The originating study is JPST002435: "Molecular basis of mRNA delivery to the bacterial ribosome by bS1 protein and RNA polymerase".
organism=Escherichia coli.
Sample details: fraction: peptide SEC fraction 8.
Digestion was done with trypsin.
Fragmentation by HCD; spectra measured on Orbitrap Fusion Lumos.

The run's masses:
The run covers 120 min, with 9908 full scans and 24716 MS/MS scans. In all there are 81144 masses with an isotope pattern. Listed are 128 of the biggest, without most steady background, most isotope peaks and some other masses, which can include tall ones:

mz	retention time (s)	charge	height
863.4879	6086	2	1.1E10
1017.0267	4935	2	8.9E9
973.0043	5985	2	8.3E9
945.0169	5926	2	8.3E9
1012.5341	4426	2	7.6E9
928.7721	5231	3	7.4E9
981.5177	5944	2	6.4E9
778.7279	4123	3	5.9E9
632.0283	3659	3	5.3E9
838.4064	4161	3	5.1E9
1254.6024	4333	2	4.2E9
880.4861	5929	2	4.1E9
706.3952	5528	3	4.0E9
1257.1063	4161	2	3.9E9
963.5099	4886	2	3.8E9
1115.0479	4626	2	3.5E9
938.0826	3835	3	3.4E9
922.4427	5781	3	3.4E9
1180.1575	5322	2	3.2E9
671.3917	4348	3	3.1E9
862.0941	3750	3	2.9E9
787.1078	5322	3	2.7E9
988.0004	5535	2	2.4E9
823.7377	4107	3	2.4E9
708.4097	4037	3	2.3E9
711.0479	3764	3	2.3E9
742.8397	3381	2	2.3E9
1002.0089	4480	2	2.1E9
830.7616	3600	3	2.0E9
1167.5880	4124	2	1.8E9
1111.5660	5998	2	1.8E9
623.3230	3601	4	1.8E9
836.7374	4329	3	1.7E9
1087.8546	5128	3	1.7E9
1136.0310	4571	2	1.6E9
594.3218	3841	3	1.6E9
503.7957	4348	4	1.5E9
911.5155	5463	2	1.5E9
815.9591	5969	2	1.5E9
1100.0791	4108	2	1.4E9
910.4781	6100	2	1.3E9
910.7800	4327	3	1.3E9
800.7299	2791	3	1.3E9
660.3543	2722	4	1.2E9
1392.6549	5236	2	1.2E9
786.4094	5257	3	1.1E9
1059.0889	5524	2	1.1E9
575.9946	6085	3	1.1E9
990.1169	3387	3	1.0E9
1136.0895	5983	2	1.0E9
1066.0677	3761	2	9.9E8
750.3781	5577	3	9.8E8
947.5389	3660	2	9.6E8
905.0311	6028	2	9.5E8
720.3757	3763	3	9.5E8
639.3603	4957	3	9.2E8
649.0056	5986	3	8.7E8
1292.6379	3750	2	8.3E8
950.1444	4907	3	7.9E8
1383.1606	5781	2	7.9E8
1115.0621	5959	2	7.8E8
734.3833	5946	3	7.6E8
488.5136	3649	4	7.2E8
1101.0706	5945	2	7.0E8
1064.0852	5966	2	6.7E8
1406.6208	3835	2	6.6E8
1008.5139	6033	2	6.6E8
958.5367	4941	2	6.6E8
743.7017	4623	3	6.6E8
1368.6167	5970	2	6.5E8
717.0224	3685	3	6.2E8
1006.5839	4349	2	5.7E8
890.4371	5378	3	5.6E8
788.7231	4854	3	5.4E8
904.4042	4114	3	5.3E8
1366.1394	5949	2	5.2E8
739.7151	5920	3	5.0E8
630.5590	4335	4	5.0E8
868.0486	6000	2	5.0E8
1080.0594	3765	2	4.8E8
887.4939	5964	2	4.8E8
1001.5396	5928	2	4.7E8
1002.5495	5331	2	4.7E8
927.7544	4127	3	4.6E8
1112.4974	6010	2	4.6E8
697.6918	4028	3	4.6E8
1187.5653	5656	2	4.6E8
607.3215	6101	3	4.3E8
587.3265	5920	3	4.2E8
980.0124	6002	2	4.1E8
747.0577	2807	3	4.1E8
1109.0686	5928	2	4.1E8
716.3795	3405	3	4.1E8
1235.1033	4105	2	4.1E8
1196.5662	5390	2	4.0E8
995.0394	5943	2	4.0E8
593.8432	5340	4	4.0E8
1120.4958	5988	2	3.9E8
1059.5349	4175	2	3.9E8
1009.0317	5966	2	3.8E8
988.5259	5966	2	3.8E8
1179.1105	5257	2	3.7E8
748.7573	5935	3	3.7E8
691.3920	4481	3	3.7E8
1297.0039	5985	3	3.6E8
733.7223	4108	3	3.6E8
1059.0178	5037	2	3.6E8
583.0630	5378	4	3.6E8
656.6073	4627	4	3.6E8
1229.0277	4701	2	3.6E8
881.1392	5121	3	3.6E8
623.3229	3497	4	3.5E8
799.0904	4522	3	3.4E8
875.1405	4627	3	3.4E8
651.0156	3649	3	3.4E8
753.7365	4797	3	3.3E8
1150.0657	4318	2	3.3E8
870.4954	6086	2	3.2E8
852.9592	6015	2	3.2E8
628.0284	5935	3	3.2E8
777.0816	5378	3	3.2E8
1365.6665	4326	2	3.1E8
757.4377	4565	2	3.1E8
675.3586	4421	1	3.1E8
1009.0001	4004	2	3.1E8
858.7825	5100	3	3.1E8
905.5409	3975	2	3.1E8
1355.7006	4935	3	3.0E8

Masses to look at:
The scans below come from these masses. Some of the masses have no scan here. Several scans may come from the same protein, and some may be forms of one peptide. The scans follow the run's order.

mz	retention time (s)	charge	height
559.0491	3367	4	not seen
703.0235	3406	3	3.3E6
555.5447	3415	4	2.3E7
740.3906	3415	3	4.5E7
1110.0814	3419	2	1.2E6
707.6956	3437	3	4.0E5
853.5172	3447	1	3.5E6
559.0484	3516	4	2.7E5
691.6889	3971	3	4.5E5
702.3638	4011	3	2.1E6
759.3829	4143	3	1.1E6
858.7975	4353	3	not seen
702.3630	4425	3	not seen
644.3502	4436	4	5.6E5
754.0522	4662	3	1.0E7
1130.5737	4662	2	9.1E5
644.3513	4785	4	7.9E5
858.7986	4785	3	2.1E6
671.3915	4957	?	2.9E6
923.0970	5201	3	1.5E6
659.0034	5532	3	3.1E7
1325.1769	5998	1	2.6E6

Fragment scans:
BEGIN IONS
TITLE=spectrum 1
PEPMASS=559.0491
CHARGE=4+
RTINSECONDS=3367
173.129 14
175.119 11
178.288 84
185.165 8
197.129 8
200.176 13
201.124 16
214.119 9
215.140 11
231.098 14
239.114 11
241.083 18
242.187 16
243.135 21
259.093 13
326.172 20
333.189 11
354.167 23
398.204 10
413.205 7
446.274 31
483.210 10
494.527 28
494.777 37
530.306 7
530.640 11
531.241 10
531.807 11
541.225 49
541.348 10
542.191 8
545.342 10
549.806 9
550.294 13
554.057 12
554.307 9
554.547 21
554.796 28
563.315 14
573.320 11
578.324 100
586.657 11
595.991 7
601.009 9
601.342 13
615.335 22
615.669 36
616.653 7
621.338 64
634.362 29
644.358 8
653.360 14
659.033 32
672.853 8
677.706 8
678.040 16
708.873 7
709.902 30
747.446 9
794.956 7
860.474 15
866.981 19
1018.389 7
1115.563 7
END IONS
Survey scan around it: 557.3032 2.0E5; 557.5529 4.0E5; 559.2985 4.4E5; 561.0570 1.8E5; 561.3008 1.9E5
Marked peaks: no assignments
Hits: unidentified

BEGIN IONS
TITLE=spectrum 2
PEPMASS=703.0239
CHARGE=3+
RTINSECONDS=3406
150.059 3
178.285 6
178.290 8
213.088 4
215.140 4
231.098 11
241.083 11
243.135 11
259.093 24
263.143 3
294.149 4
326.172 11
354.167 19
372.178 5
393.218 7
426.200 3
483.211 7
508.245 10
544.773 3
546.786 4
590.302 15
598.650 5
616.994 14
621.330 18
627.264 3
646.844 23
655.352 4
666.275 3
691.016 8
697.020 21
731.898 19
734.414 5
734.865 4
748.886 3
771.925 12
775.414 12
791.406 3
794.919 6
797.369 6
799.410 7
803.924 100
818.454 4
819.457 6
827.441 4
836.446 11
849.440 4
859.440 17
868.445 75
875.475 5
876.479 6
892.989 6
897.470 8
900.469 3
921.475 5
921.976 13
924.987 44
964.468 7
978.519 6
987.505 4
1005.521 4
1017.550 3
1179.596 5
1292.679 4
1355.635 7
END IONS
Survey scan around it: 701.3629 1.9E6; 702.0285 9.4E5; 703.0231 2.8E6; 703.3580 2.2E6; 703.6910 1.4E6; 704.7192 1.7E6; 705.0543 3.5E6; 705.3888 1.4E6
Marked peaks: int(EI-28) 215.140 | a2 231.098 | b2-18 241.083 | int(EI) 243.135 | b2 259.093 | y2 294.149 | b3-18 354.167 | b3 372.178 | y3 393.218 | b4-18 483.211 | y4 508.245 | y9^2+ 546.786 | y10^2+ 590.302 | y17^3+ 616.994 | y5 621.330 | b6-18 627.264 | y11^2+ 646.844 | precursor-18^3+ 697.020 | y13^2+ 731.898 | y6 734.414 | b14-18^2+ 734.865 | y15-64^2+ 771.925 | y14^2+ 775.414 | b15-18^2+ 791.406 | y15-18^2+ 794.919 | b8-18 797.369 | y15^2+ 803.924 | y16-64^2+ 836.446 | y7 849.440 | y16-18^2+ 859.440 | y16^2+ 868.445 | y17-64^2+ 892.989 | y8-64 900.469 | y17^2+ 924.987 | y8 964.468 | y10 1179.596 | y11 1292.679 | b13-18 1355.635
Hits:
* EEIEGSGILSKDDIIDVM(+15.99)K [0.99]
From: DNA-directed RNA polymerase subunit beta (rpoB, P0A8V4)

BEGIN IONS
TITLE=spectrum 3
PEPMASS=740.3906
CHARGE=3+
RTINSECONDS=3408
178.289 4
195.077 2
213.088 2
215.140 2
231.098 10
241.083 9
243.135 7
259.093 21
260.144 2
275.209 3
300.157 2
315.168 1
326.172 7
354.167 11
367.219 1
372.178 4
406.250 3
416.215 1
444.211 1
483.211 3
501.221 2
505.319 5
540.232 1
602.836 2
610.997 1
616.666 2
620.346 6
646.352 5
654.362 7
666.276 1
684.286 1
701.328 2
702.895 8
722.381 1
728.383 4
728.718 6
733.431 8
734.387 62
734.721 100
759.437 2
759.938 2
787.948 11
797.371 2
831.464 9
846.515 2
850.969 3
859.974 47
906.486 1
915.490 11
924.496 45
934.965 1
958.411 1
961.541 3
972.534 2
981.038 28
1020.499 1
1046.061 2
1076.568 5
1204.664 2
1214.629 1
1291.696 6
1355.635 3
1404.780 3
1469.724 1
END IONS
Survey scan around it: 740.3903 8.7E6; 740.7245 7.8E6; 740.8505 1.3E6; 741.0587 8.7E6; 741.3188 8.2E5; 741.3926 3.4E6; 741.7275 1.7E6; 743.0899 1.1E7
Compared with scan 2, this peptide measures about 112.10 Da heavier. The peaks in common include scan 2's b2 and b3. Moved by the same mass: that scan's y2 to 406.250 (y3 here), y3 to 505.319 (y4 here), y4 to 620.346 (y5 here), y5 to 733.431 (y6 here), y6 to 846.515 (y7 here).
Marked peaks: int(EI-28) 215.140 | a2 231.098 | b2-18 241.083 | int(EI) 243.135 | b2 259.093 | int(MK) 260.144 | y2 275.209 | int(IEG) 300.157 | int(GSGI) 315.168 | b3-18 354.167 | y6^2+ 367.219 | b3 372.178 | y3 406.250 | b4-18 483.211 | b4 501.221 | y4 505.319 | b5-18 540.232 | y10^2+ 602.836 | y17^3+ 616.666 | y5 620.346 | y11^2+ 646.352 | y18^3+ 654.362 | b7-18 684.286 | y12^2+ 702.895 | y6 733.431 | precursor-18^3+ 734.387 | precursor-17^3+ 734.721 | y13^2+ 759.437 | y13^2+ iso1 759.938 | y14^2+ 787.948 | b8-18 797.371 | y15^2+ 831.464 | y7 846.515 | y16-18^2+ 850.969 | y16^2+ 859.974 | y17-18^2+ 915.490 | y17^2+ 924.496 | y8 961.541 | y18-17^2+ 972.534 | y18^2+ 981.038 | y9 1076.568 | y10 1204.664 | y11 1291.696 | b13-18 1355.635 | y12 1404.780
Hits:
* EEIEGSGILSKDDIIDVMKK [0.99]
From: DNA-directed RNA polymerase subunit beta (rpoB, P0A8V4)

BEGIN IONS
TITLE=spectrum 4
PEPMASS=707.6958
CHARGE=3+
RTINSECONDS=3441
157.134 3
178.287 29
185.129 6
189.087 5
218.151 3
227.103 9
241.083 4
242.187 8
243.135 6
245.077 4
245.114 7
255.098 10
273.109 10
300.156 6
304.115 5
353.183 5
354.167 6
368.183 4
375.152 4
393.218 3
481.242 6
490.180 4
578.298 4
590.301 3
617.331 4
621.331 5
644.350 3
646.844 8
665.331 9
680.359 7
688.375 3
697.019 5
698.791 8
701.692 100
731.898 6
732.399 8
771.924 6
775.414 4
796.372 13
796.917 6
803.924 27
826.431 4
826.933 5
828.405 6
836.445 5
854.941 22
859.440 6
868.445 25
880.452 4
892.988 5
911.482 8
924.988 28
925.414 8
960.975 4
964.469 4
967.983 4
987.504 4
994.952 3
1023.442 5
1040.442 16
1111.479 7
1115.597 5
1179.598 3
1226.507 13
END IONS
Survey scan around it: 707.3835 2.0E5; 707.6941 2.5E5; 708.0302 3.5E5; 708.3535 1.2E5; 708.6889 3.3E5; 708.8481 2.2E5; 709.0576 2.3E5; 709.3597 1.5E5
Marked peaks: int(EI) 243.135 | a2 245.114 | b2-18 255.098 | b2 273.109 | int(IEG) 300.156 | b3-18 368.183 | y3 393.218 | y10^2+ 590.301 | y5 621.331 | y11^2+ 646.844 | precursor-18^3+ 701.692 | y13^2+ 731.898 | y13^2+ iso1 732.399 | y15-64^2+ 771.924 | y14^2+ 775.414 | y15^2+ 803.924 | y16-64^2+ 836.445 | y16-18^2+ 859.440 | y16^2+ 868.445 | y17-64^2+ 892.988 | y17^2+ 924.988 | y8 964.469 | y10-64 1115.597 | y10 1179.598
Hits:
* E(+14.02)EIEGSGILSKDDIIDVM(+15.99)K [0.45]
* EE(+14.02)IEGSGILSKDDIIDVM(+15.99)K [0.45]
Positional isomers that this scan does not fully resolve.
From: DNA-directed RNA polymerase subunit beta (rpoB, P0A8V4)

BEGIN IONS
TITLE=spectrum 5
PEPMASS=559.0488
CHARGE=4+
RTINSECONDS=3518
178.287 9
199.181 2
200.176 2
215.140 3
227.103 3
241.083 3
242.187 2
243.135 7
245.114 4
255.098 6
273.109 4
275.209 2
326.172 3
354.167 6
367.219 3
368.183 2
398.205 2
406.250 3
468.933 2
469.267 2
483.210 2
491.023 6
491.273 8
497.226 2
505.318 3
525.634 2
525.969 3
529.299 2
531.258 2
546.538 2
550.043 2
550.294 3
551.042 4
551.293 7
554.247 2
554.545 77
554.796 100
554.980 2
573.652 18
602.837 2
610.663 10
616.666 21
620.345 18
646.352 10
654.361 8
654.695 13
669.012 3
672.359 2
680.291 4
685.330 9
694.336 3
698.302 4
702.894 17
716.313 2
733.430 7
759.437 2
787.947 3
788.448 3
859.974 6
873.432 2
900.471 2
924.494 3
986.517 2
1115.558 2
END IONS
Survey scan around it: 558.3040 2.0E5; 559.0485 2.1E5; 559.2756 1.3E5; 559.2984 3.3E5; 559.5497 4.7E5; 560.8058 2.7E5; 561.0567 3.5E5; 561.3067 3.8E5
Marked peaks: int(EI-28) 215.140 | int(EI) 243.135 | a2 245.114 | b2-18 255.098 | b2 273.109 | y2 275.209 | y6^2+ 367.219 | b3-18 368.183 | y3 406.250 | y12^3+ 468.933 | y12^3+ iso1 469.267 | y18^4+ 491.023 | y18^4+ iso1 491.273 | b4-18 497.226 | y4 505.318 | y14^3+ 525.634 | y14^3+ iso1 525.969 | b5-18 554.247 | precursor-18^4+ 554.545 | precursor-17^4+ 554.796 | y16^3+ 573.652 | y10^2+ 602.837 | y17^3+ 616.666 | y5 620.345 | y11^2+ 646.352 | y18^3+ 654.361 | y18^3+ iso1 654.695 | b13-18^2+ 685.330 | b13^2+ 694.336 | b7-18 698.302 | y12^2+ 702.894 | b7 716.313 | y6 733.430 | y13^2+ 759.437 | y14^2+ 787.947 | y14^2+ iso1 788.448 | y16^2+ 859.974 | y17^2+ 924.494
Hits:
* E(+14.02)EIEGSGILSKDDIIDVMKK [0.45]
* EE(+14.02)IEGSGILSKDDIIDVMKK [0.45]
Positional isomers that this scan does not fully resolve.
From: DNA-directed RNA polymerase subunit beta (rpoB, P0A8V4)

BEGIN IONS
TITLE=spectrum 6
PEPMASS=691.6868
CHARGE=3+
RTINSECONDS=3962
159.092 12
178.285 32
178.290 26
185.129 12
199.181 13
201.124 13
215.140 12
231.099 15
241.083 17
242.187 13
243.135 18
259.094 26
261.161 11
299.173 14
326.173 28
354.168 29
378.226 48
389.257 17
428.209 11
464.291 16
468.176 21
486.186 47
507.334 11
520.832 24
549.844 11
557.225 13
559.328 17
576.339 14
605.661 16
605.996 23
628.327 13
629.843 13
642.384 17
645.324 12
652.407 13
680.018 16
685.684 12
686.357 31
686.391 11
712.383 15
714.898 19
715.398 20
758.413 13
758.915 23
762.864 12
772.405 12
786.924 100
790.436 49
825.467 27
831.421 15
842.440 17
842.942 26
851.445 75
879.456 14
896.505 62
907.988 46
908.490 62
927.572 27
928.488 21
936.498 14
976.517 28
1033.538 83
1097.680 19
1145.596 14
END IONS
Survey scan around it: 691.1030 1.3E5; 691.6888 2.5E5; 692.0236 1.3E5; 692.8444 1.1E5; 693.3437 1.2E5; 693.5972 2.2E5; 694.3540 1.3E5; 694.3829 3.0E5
Marked peaks: a2 231.099 | b2-18 241.083 | b2 259.094 | b3-18 354.168 | y17^3+ 605.661 | y17^3+ iso1 605.996 | y11^2+ 629.843 | precursor-18^3+ 685.684 | y12^2+ 686.391 | y13^2+ 714.898 | y13^2+ iso1 715.398 | y14^2+ 758.413 | y14^2+ iso1 758.915 | y15^2+ 786.924 | y16-18^2+ 842.440 | y16-18^2+ iso1 842.942 | y16^2+ 851.445 | y17^2+ 907.988 | y17^2+ iso1 908.490 | y10 1145.596
Hits:
* EEIEGSGILSKD(-18.01)DIIDVMK [0.10]
* EEIEGSGILSKDD(-18.01)IIDVMK [0.10]
* EEIEGSGILSKDDIID(-18.01)VMK [0.10]
* EEIEGSGILS(-18.01)KDDIIDVMK [0.10]
Positional isomers that this scan does not fully resolve.
From: DNA-directed RNA polymerase subunit beta (rpoB, P0A8V4), if the peptide is right

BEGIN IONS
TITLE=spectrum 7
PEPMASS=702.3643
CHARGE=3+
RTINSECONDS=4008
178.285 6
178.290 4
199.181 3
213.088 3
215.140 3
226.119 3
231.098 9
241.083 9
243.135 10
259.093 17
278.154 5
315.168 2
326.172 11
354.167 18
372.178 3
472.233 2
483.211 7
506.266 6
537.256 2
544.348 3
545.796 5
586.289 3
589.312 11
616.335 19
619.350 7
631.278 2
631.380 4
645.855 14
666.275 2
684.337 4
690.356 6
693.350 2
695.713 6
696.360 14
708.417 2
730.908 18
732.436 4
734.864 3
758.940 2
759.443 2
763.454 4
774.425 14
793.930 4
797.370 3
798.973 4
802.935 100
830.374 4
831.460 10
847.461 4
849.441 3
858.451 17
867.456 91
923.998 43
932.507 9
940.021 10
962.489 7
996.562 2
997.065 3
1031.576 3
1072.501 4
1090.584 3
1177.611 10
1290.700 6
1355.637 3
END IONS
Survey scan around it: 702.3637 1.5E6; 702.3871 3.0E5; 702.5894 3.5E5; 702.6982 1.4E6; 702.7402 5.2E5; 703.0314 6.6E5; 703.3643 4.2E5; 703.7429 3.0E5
Marked peaks: no assignments
Hits: no reliable match

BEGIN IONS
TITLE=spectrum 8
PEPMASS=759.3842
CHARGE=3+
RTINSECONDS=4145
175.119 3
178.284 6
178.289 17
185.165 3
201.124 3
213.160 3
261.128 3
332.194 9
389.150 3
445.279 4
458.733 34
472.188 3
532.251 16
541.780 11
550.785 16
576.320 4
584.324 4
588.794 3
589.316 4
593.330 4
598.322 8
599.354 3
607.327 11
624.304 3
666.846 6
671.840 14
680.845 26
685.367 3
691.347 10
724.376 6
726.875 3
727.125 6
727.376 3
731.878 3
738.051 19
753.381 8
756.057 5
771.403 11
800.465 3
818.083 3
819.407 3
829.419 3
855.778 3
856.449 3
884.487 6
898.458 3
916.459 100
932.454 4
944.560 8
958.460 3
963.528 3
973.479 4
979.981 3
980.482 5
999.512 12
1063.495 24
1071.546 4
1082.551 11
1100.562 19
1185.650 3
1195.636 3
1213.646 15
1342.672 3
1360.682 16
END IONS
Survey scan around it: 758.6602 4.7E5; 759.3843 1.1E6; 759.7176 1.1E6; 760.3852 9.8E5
Marked peaks: y2-17 201.124 | int(LM(+15.99)) 261.128 | y3 332.194 | y4 445.279 | y8^2+ 458.733 | int(PQDM) 472.188 | y9^2+ 532.251 | b10-18^2+ 541.780 | b10^2+ 550.785 | y5 576.320 | y10^2+ 588.794 | b11-18^2+ 598.322 | b5 599.354 | b11^2+ 607.327 | b12-18^2+ 671.840 | b12^2+ 680.845 | y6 691.347 | precursor-64^3+ 738.051 | b7 771.403 | y7 819.407 | b8 884.487 | y8 916.459 | b9 999.512 | y9 1063.495 | b10-18 1082.551 | b10 1100.562 | a11 1185.650 | b11-18 1195.636 | b11 1213.646 | b12-18 1342.672 | b12 1360.682
Hits:
* ERLSLGDLDTLM(+15.99)PQDMINAK [0.99]
From: DNA-directed RNA polymerase subunit beta (rpoB, P0A8V4)

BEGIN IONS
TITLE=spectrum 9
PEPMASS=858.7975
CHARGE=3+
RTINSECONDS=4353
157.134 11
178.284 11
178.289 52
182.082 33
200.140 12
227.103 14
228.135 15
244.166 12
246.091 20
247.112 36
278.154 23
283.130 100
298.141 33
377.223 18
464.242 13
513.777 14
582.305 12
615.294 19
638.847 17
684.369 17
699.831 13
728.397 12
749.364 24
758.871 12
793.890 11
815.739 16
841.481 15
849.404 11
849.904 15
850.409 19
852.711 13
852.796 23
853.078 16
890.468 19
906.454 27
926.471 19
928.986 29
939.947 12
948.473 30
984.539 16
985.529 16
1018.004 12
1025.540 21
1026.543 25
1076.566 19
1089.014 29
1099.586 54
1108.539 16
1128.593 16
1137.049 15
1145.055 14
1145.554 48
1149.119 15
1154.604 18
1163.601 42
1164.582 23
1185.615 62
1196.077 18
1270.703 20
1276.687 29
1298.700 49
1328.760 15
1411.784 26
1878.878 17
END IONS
Marked peaks: y2 278.154 | y3 377.223 | y10^2+ 582.305 | y11^2+ 638.847 | b6 728.397 | b7 841.481 | precursor-18^3+ 852.796 | b17^2+ 928.986 | y8 948.473 | b8 984.539 | b18^2+ 985.529 | y9 1076.566 | b20^2+ 1099.586 | b10 1128.593 | b21^2+ 1149.119 | y10 1163.601 | b11 1185.615 | a12 1270.703 | y11 1276.687 | b12 1298.700 | b13 1411.784
Hits:
* SLLREEIE(+14.02)GSGILSKDDIIDVMK [0.90]
From: DNA-directed RNA polymerase subunit beta (rpoB, P0A8V4)

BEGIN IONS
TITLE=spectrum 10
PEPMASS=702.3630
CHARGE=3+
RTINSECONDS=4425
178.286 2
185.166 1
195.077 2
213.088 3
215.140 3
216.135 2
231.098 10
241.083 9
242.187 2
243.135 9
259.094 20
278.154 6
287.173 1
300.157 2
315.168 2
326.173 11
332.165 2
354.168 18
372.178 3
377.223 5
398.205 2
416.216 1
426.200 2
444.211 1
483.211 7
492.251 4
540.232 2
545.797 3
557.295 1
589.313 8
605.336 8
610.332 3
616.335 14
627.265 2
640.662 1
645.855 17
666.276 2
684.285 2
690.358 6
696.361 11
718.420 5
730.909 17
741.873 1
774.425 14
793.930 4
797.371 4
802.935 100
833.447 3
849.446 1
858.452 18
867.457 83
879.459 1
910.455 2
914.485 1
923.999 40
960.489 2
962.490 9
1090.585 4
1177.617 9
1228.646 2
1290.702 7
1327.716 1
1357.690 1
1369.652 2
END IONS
Marked peaks: no assignments
Hits: no peptide assigned

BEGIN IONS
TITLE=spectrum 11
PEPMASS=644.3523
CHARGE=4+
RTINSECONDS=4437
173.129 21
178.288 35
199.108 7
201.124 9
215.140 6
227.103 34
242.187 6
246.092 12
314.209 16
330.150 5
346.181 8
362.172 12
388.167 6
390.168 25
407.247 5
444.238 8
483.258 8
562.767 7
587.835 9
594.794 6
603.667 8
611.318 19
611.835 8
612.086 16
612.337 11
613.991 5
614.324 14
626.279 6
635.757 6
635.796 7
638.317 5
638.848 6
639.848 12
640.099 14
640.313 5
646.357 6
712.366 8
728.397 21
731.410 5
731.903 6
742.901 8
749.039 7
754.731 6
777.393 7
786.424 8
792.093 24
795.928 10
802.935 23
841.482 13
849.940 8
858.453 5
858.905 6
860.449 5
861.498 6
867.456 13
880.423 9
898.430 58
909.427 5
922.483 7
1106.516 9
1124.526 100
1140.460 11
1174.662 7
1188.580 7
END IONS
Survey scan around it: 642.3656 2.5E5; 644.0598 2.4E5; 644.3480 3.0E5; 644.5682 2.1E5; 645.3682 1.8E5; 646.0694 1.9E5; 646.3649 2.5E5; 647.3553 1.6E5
Marked peaks: no assignments
Hits: no reliable match

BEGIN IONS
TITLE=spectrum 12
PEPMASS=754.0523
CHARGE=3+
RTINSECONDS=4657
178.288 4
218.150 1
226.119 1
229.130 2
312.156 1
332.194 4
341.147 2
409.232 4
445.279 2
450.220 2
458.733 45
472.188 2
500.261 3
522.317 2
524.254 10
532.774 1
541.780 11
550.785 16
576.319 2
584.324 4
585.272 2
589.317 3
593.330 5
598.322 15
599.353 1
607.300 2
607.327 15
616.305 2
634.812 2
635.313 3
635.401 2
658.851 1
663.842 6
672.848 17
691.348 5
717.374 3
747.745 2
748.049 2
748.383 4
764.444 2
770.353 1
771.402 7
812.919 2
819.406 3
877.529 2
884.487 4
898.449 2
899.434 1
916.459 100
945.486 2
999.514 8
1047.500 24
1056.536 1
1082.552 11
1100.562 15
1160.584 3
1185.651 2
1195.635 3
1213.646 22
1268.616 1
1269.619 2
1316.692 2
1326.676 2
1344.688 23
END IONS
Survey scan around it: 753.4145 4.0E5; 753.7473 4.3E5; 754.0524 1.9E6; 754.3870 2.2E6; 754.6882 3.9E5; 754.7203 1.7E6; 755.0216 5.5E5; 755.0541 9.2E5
Compared with scan 8, this peptide measures about 16.00 Da lighter. The peaks in common include that scan's b11^2+, y3, y4, y5, y6, y7, y8 and y8^2+. Shifted by that mass, divided by the ion's charge: scan 8's b12 to 1344.688, b12^2+ to 672.848, y9 to 1047.500, y9^2+ to 524.254.
Marked peaks: y2 218.150 | int(PQ) 226.119 | y3 332.194 | int(PQD) 341.147 | y4 445.279 | y8-17^2+ 450.220 | y8^2+ 458.733 | int(MPQD) 472.188 | b9^2+ 500.261 | y9^2+ 524.254 | b10-18^2+ 541.780 | b10^2+ 550.785 | y5 576.319 | int(PQDMI) 585.272 | b11-18^2+ 598.322 | b5 599.353 | b11^2+ 607.327 | b12-18^2+ 663.842 | b12^2+ 672.848 | y6 691.348 | precursor-18^3+ 748.049 | precursor-17^3+ 748.383 | b7 771.402 | y7 819.406 | b8 884.487 | y8-18 898.449 | y8-17 899.434 | y8 916.459 | b9 999.514 | y9 1047.500 | b10-18 1082.552 | b10 1100.562 | y10 1160.584 | a11 1185.651 | b11-18 1195.635 | b11 1213.646 | a12 1316.692 | b12-18 1326.676 | b12 1344.688
Hits:
* ERLSLGDLDTLMPQDMINAK [0.99]
From: DNA-directed RNA polymerase subunit beta (rpoB, P0A8V4)

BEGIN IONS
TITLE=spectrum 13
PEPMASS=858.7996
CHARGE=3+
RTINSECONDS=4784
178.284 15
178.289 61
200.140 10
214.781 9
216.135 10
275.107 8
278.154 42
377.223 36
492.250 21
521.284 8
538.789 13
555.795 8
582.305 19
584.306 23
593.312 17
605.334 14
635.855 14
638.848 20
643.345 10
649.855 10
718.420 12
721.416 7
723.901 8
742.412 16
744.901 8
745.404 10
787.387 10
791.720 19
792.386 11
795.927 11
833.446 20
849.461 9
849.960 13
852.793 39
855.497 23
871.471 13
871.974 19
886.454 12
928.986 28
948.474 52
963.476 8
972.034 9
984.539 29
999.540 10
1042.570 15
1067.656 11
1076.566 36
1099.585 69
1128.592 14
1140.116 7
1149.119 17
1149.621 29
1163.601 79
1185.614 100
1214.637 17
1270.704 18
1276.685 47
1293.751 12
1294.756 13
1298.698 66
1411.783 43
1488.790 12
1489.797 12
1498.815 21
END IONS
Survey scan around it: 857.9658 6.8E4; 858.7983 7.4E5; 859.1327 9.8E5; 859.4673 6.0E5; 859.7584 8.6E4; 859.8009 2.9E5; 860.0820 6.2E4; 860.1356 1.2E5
Marked peaks: int(SK) 216.135 | y2 278.154 | y3 377.223 | y4 492.250 | b9^2+ 521.284 | y9^2+ 538.789 | b10-18^2+ 555.795 | y10^2+ 582.305 | b11-18^2+ 584.306 | b11^2+ 593.312 | y5 605.334 | y11^2+ 638.848 | b12^2+ 649.855 | y6 718.420 | y13^2+ 723.901 | b6 742.412 | y15^2+ 795.927 | y7 833.446 | precursor-18^3+ 852.793 | b7 855.497 | b16^2+ 871.471 | b16^2+ iso1 871.974 | b17^2+ 928.986 | y8 948.474 | b8 984.539 | y9 1076.566 | b20^2+ 1099.585 | b10 1128.592 | b21-18^2+ 1140.116 | b21^2+ 1149.119 | b21^2+ iso1 1149.621 | y10 1163.601 | b11 1185.614 | b22^2+ 1214.637 | a12 1270.704 | y11 1276.685 | b12 1298.698 | b13 1411.783 | b14 1498.815
Hits:
* SLLRE(+14.02)EIEGSGILSKDDIIDVMK [0.35]
* SLLREE(+14.02)IEGSGILSKDDIIDVMK [0.35]
* SLLR(+14.02)EEIEGSGILSKDDIIDVMK [0.15]
Positional isomers that this scan does not fully resolve.
From: DNA-directed RNA polymerase subunit beta (rpoB, P0A8V4)

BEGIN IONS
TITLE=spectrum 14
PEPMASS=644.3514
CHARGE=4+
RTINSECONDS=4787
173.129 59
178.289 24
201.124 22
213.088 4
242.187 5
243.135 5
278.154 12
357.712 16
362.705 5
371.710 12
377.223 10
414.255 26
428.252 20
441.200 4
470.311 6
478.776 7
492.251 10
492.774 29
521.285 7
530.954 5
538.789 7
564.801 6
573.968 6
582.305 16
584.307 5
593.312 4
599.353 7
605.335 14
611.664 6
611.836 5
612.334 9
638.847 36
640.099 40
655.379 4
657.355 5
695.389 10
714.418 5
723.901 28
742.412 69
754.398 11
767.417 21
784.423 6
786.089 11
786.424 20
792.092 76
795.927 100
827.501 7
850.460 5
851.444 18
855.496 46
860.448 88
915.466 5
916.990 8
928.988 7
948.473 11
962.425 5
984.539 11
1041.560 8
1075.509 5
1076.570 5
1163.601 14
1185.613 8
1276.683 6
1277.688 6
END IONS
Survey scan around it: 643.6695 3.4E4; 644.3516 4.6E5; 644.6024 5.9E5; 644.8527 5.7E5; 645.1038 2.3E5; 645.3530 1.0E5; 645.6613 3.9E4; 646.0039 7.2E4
Same neutral mass as scan 9, at another charge, but 7 min later. A modification may sit on another residue here, which would move the fragments between the two sites. Shared peaks include scan 9's y2, y3, y8, y9, y10, y10^2+, y11 and y11^2+.
Marked peaks: a2 173.129 | b2 201.124 | int(IE) 243.135 | y2 278.154 | b6-18^2+ 362.705 | b6^2+ 371.710 | y3 377.223 | b7^2+ 428.252 | b4 470.311 | y4 492.251 | b8^2+ 492.774 | b9^2+ 521.285 | y15^3+ 530.954 | y9^2+ 538.789 | b10^2+ 564.801 | y16^3+ 573.968 | y10^2+ 582.305 | b11-18^2+ 584.307 | b11^2+ 593.312 | b5 599.353 | y5 605.335 | y17^3+ 611.664 | y11^2+ 638.847 | precursor-17^4+ 640.099 | b18^3+ 657.355 | y12^2+ 695.389 | a6 714.418 | y13^2+ 723.901 | b6 742.412 | y20^3+ 754.398 | y14^2+ 767.417 | y21^3+ 792.092 | y15^2+ 795.927 | a7 827.501 | y16-18^2+ 851.444 | b7 855.496 | y16^2+ 860.448 | y17^2+ 916.990 | b17^2+ 928.988 | y8 948.473 | b8 984.539 | b9 1041.560 | y9 1076.570 | y10 1163.601 | b11 1185.613 | y11 1276.683 | y11 iso1 1277.688
Hits:
* SLLREE(+14.02)IEGSGILSKDDIIDVMK [0.80]
* SLLRE(+14.02)EIEGSGILSKDDIIDVMK [0.10]
Positional isomers that this scan does not fully resolve.
From: DNA-directed RNA polymerase subunit beta (rpoB, P0A8V4)

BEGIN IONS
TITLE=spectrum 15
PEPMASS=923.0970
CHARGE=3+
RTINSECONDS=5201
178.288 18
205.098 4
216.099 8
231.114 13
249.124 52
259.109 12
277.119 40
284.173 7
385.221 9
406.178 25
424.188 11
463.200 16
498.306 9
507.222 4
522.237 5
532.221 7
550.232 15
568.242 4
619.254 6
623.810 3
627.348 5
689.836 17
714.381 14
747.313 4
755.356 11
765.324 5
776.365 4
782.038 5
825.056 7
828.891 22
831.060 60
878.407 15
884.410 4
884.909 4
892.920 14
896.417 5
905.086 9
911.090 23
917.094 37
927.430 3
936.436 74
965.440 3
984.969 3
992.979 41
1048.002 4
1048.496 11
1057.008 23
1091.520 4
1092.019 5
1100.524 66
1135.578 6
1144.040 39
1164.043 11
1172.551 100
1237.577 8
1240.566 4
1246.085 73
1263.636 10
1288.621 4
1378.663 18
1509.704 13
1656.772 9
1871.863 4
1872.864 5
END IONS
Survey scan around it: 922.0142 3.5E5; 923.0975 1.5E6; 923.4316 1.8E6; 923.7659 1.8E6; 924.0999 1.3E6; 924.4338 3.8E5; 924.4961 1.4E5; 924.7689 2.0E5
Marked peaks: int(FG) 205.098 | int(SQ) 216.099 | a2 249.124 | b2-18 259.109 | b2 277.119 | y2 284.173 | y3 385.221 | b3-18 406.178 | b3 424.188 | b4-18 463.200 | y4 498.306 | b5-18 550.232 | b5 568.242 | y11-17^2+ 623.810 | y5 627.348 | y12^2+ 689.836 | y6 714.381 | y13^2+ 755.356 | b7-18 765.324 | y21^3+ 782.038 | y14^2+ 828.891 | y22^3+ 831.060 | b8-18 878.407 | y15-17^2+ 884.410 | y15-17^2+ iso1 884.909 | y15^2+ 892.920 | b8 896.417 | precursor-18^3+ 917.094 | y16-18^2+ 927.430 | y16^2+ 936.436 | b9-18 965.440 | y17^2+ 992.979 | y18-18^2+ 1048.002 | y18-17^2+ 1048.496 | y18^2+ 1057.008 | y19-18^2+ 1091.520 | y19-17^2+ 1092.019 | y19^2+ 1100.524 | y10 1135.578 | y20^2+ 1144.040 | y21-17^2+ 1164.043 | y21^2+ 1172.551 | y22-17^2+ 1237.577 | b11-18 1240.566 | y22^2+ 1246.085 | y11 1263.636 | y12 1378.663 | y13 1509.704 | y14 1656.772 | y16 1871.863 | y16 iso1 1872.864
Hits:
* EFFGSSQLSQFMDQN(-17.03)NPLSEITHK [0.35]
* EFFGSSQLSQFMDQNN(-17.03)PLSEITHK [0.35]
Positional isomers that this scan does not fully resolve.
From: DNA-directed RNA polymerase subunit beta (rpoB, P0A8V4), if the peptide is right

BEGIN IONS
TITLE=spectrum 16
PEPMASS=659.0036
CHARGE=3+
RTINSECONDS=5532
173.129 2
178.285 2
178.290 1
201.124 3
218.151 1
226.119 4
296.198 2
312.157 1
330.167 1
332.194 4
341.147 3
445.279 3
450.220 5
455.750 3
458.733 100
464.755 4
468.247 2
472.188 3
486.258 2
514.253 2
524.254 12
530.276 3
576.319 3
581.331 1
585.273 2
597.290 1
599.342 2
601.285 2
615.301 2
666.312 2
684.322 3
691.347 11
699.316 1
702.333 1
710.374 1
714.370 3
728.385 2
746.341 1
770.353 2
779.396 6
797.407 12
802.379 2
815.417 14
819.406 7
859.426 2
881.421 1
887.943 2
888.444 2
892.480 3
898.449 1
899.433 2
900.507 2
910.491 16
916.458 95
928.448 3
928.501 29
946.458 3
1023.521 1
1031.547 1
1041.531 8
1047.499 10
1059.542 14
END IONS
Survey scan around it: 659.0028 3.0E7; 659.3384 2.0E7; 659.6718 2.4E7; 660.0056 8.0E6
Against scan 12, the neutral mass is about 285.15 Da lighter. Shared peaks include scan 12's y4, y5, y6, y7, y8, y8^2+, y9 and y9^2+. Moved by the same mass: scan 12's b7 to 486.258 (b5 here), b8 to 599.342 (b6 here), b9 to 714.370 (b7 here), b10 to 815.417 (b8 here), b11 to 928.501 (b9 here).
Marked peaks: a2 173.129 | b2 201.124 | y2 218.151 | int(PQ) 226.119 | b3-18 296.198 | int(LDT-18) 312.157 | int(LDT) 330.167 | y3 332.194 | int(PQD) 341.147 | y4 445.279 | y8-17^2+ 450.220 | y8^2+ 458.733 | b5-18 468.247 | int(MPQD) 472.188 | b5 486.258 | y9^2+ 524.254 | y5 576.319 | b6-18 581.331 | int(PQDMI) 585.273 | b6 599.342 | y6 691.347 | int(PQDMIN) 699.316 | b7 714.370 | b8-18 797.407 | y7-17 802.379 | b8 815.417 | y7 819.406 | y16^2+ 887.943 | y16^2+ iso1 888.444 | y8-18 898.449 | y8-17 899.433 | a9 900.507 | b9-18 910.491 | y8 916.458 | b9 928.501 | a10 1031.547 | b10-18 1041.531 | y9 1047.499 | b10 1059.542
Hits:
* LSLGDLDTLMPQDMINAK [0.99]
From: DNA-directed RNA polymerase subunit beta (rpoB, P0A8V4)

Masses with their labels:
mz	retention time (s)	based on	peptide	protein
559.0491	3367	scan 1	unlabelled	-
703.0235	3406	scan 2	EEIEGSGILSKDDIIDVM(+15.99)K	rpoB
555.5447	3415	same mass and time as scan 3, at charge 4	EEIEGSGILSKDDIIDVMKK	rpoB
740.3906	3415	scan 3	EEIEGSGILSKDDIIDVMKK	rpoB
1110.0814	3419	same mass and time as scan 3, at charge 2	EEIEGSGILSKDDIIDVMKK	rpoB
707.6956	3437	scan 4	E(+14.02)EIEGSGILSKDDIIDVM(+15.99)K (site uncertain)	rpoB
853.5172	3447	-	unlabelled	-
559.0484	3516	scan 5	E(+14.02)EIEGSGILSKDDIIDVMKK (site uncertain)	rpoB
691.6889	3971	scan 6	EEIEGSGILSKD(-18.01)DIIDVMK (only a guess)	rpoB, if the peptide is right
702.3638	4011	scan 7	unlabelled	-
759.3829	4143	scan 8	ERLSLGDLDTLM(+15.99)PQDMINAK	rpoB
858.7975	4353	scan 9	SLLREEIE(+14.02)GSGILSKDDIIDVMK	rpoB
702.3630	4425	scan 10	unlabelled	-
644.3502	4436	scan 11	unlabelled	-
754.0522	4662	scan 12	ERLSLGDLDTLMPQDMINAK	rpoB
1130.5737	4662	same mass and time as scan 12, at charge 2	ERLSLGDLDTLMPQDMINAK	rpoB
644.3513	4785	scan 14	SLLREE(+14.02)IEGSGILSKDDIIDVMK (site uncertain)	rpoB
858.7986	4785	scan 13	SLLRE(+14.02)EIEGSGILSKDDIIDVMK (site uncertain)	rpoB
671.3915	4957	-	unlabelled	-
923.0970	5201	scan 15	EFFGSSQLSQFMDQN(-17.03)NPLSEITHK (only a guess)	rpoB, if the peptide is right
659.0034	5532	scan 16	LSLGDLDTLMPQDMINAK	rpoB
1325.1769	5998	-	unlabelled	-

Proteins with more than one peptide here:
- Scans 2, 3, 4, 5, 8, 9, 12, 13, 14 and 16: 5 peptides of DNA-directed RNA polymerase subunit beta (rpoB, P0A8V4). These scans cover residues 408-431 and 477-496 of its 1342 residues. Scans 6 and 15 may belong here too.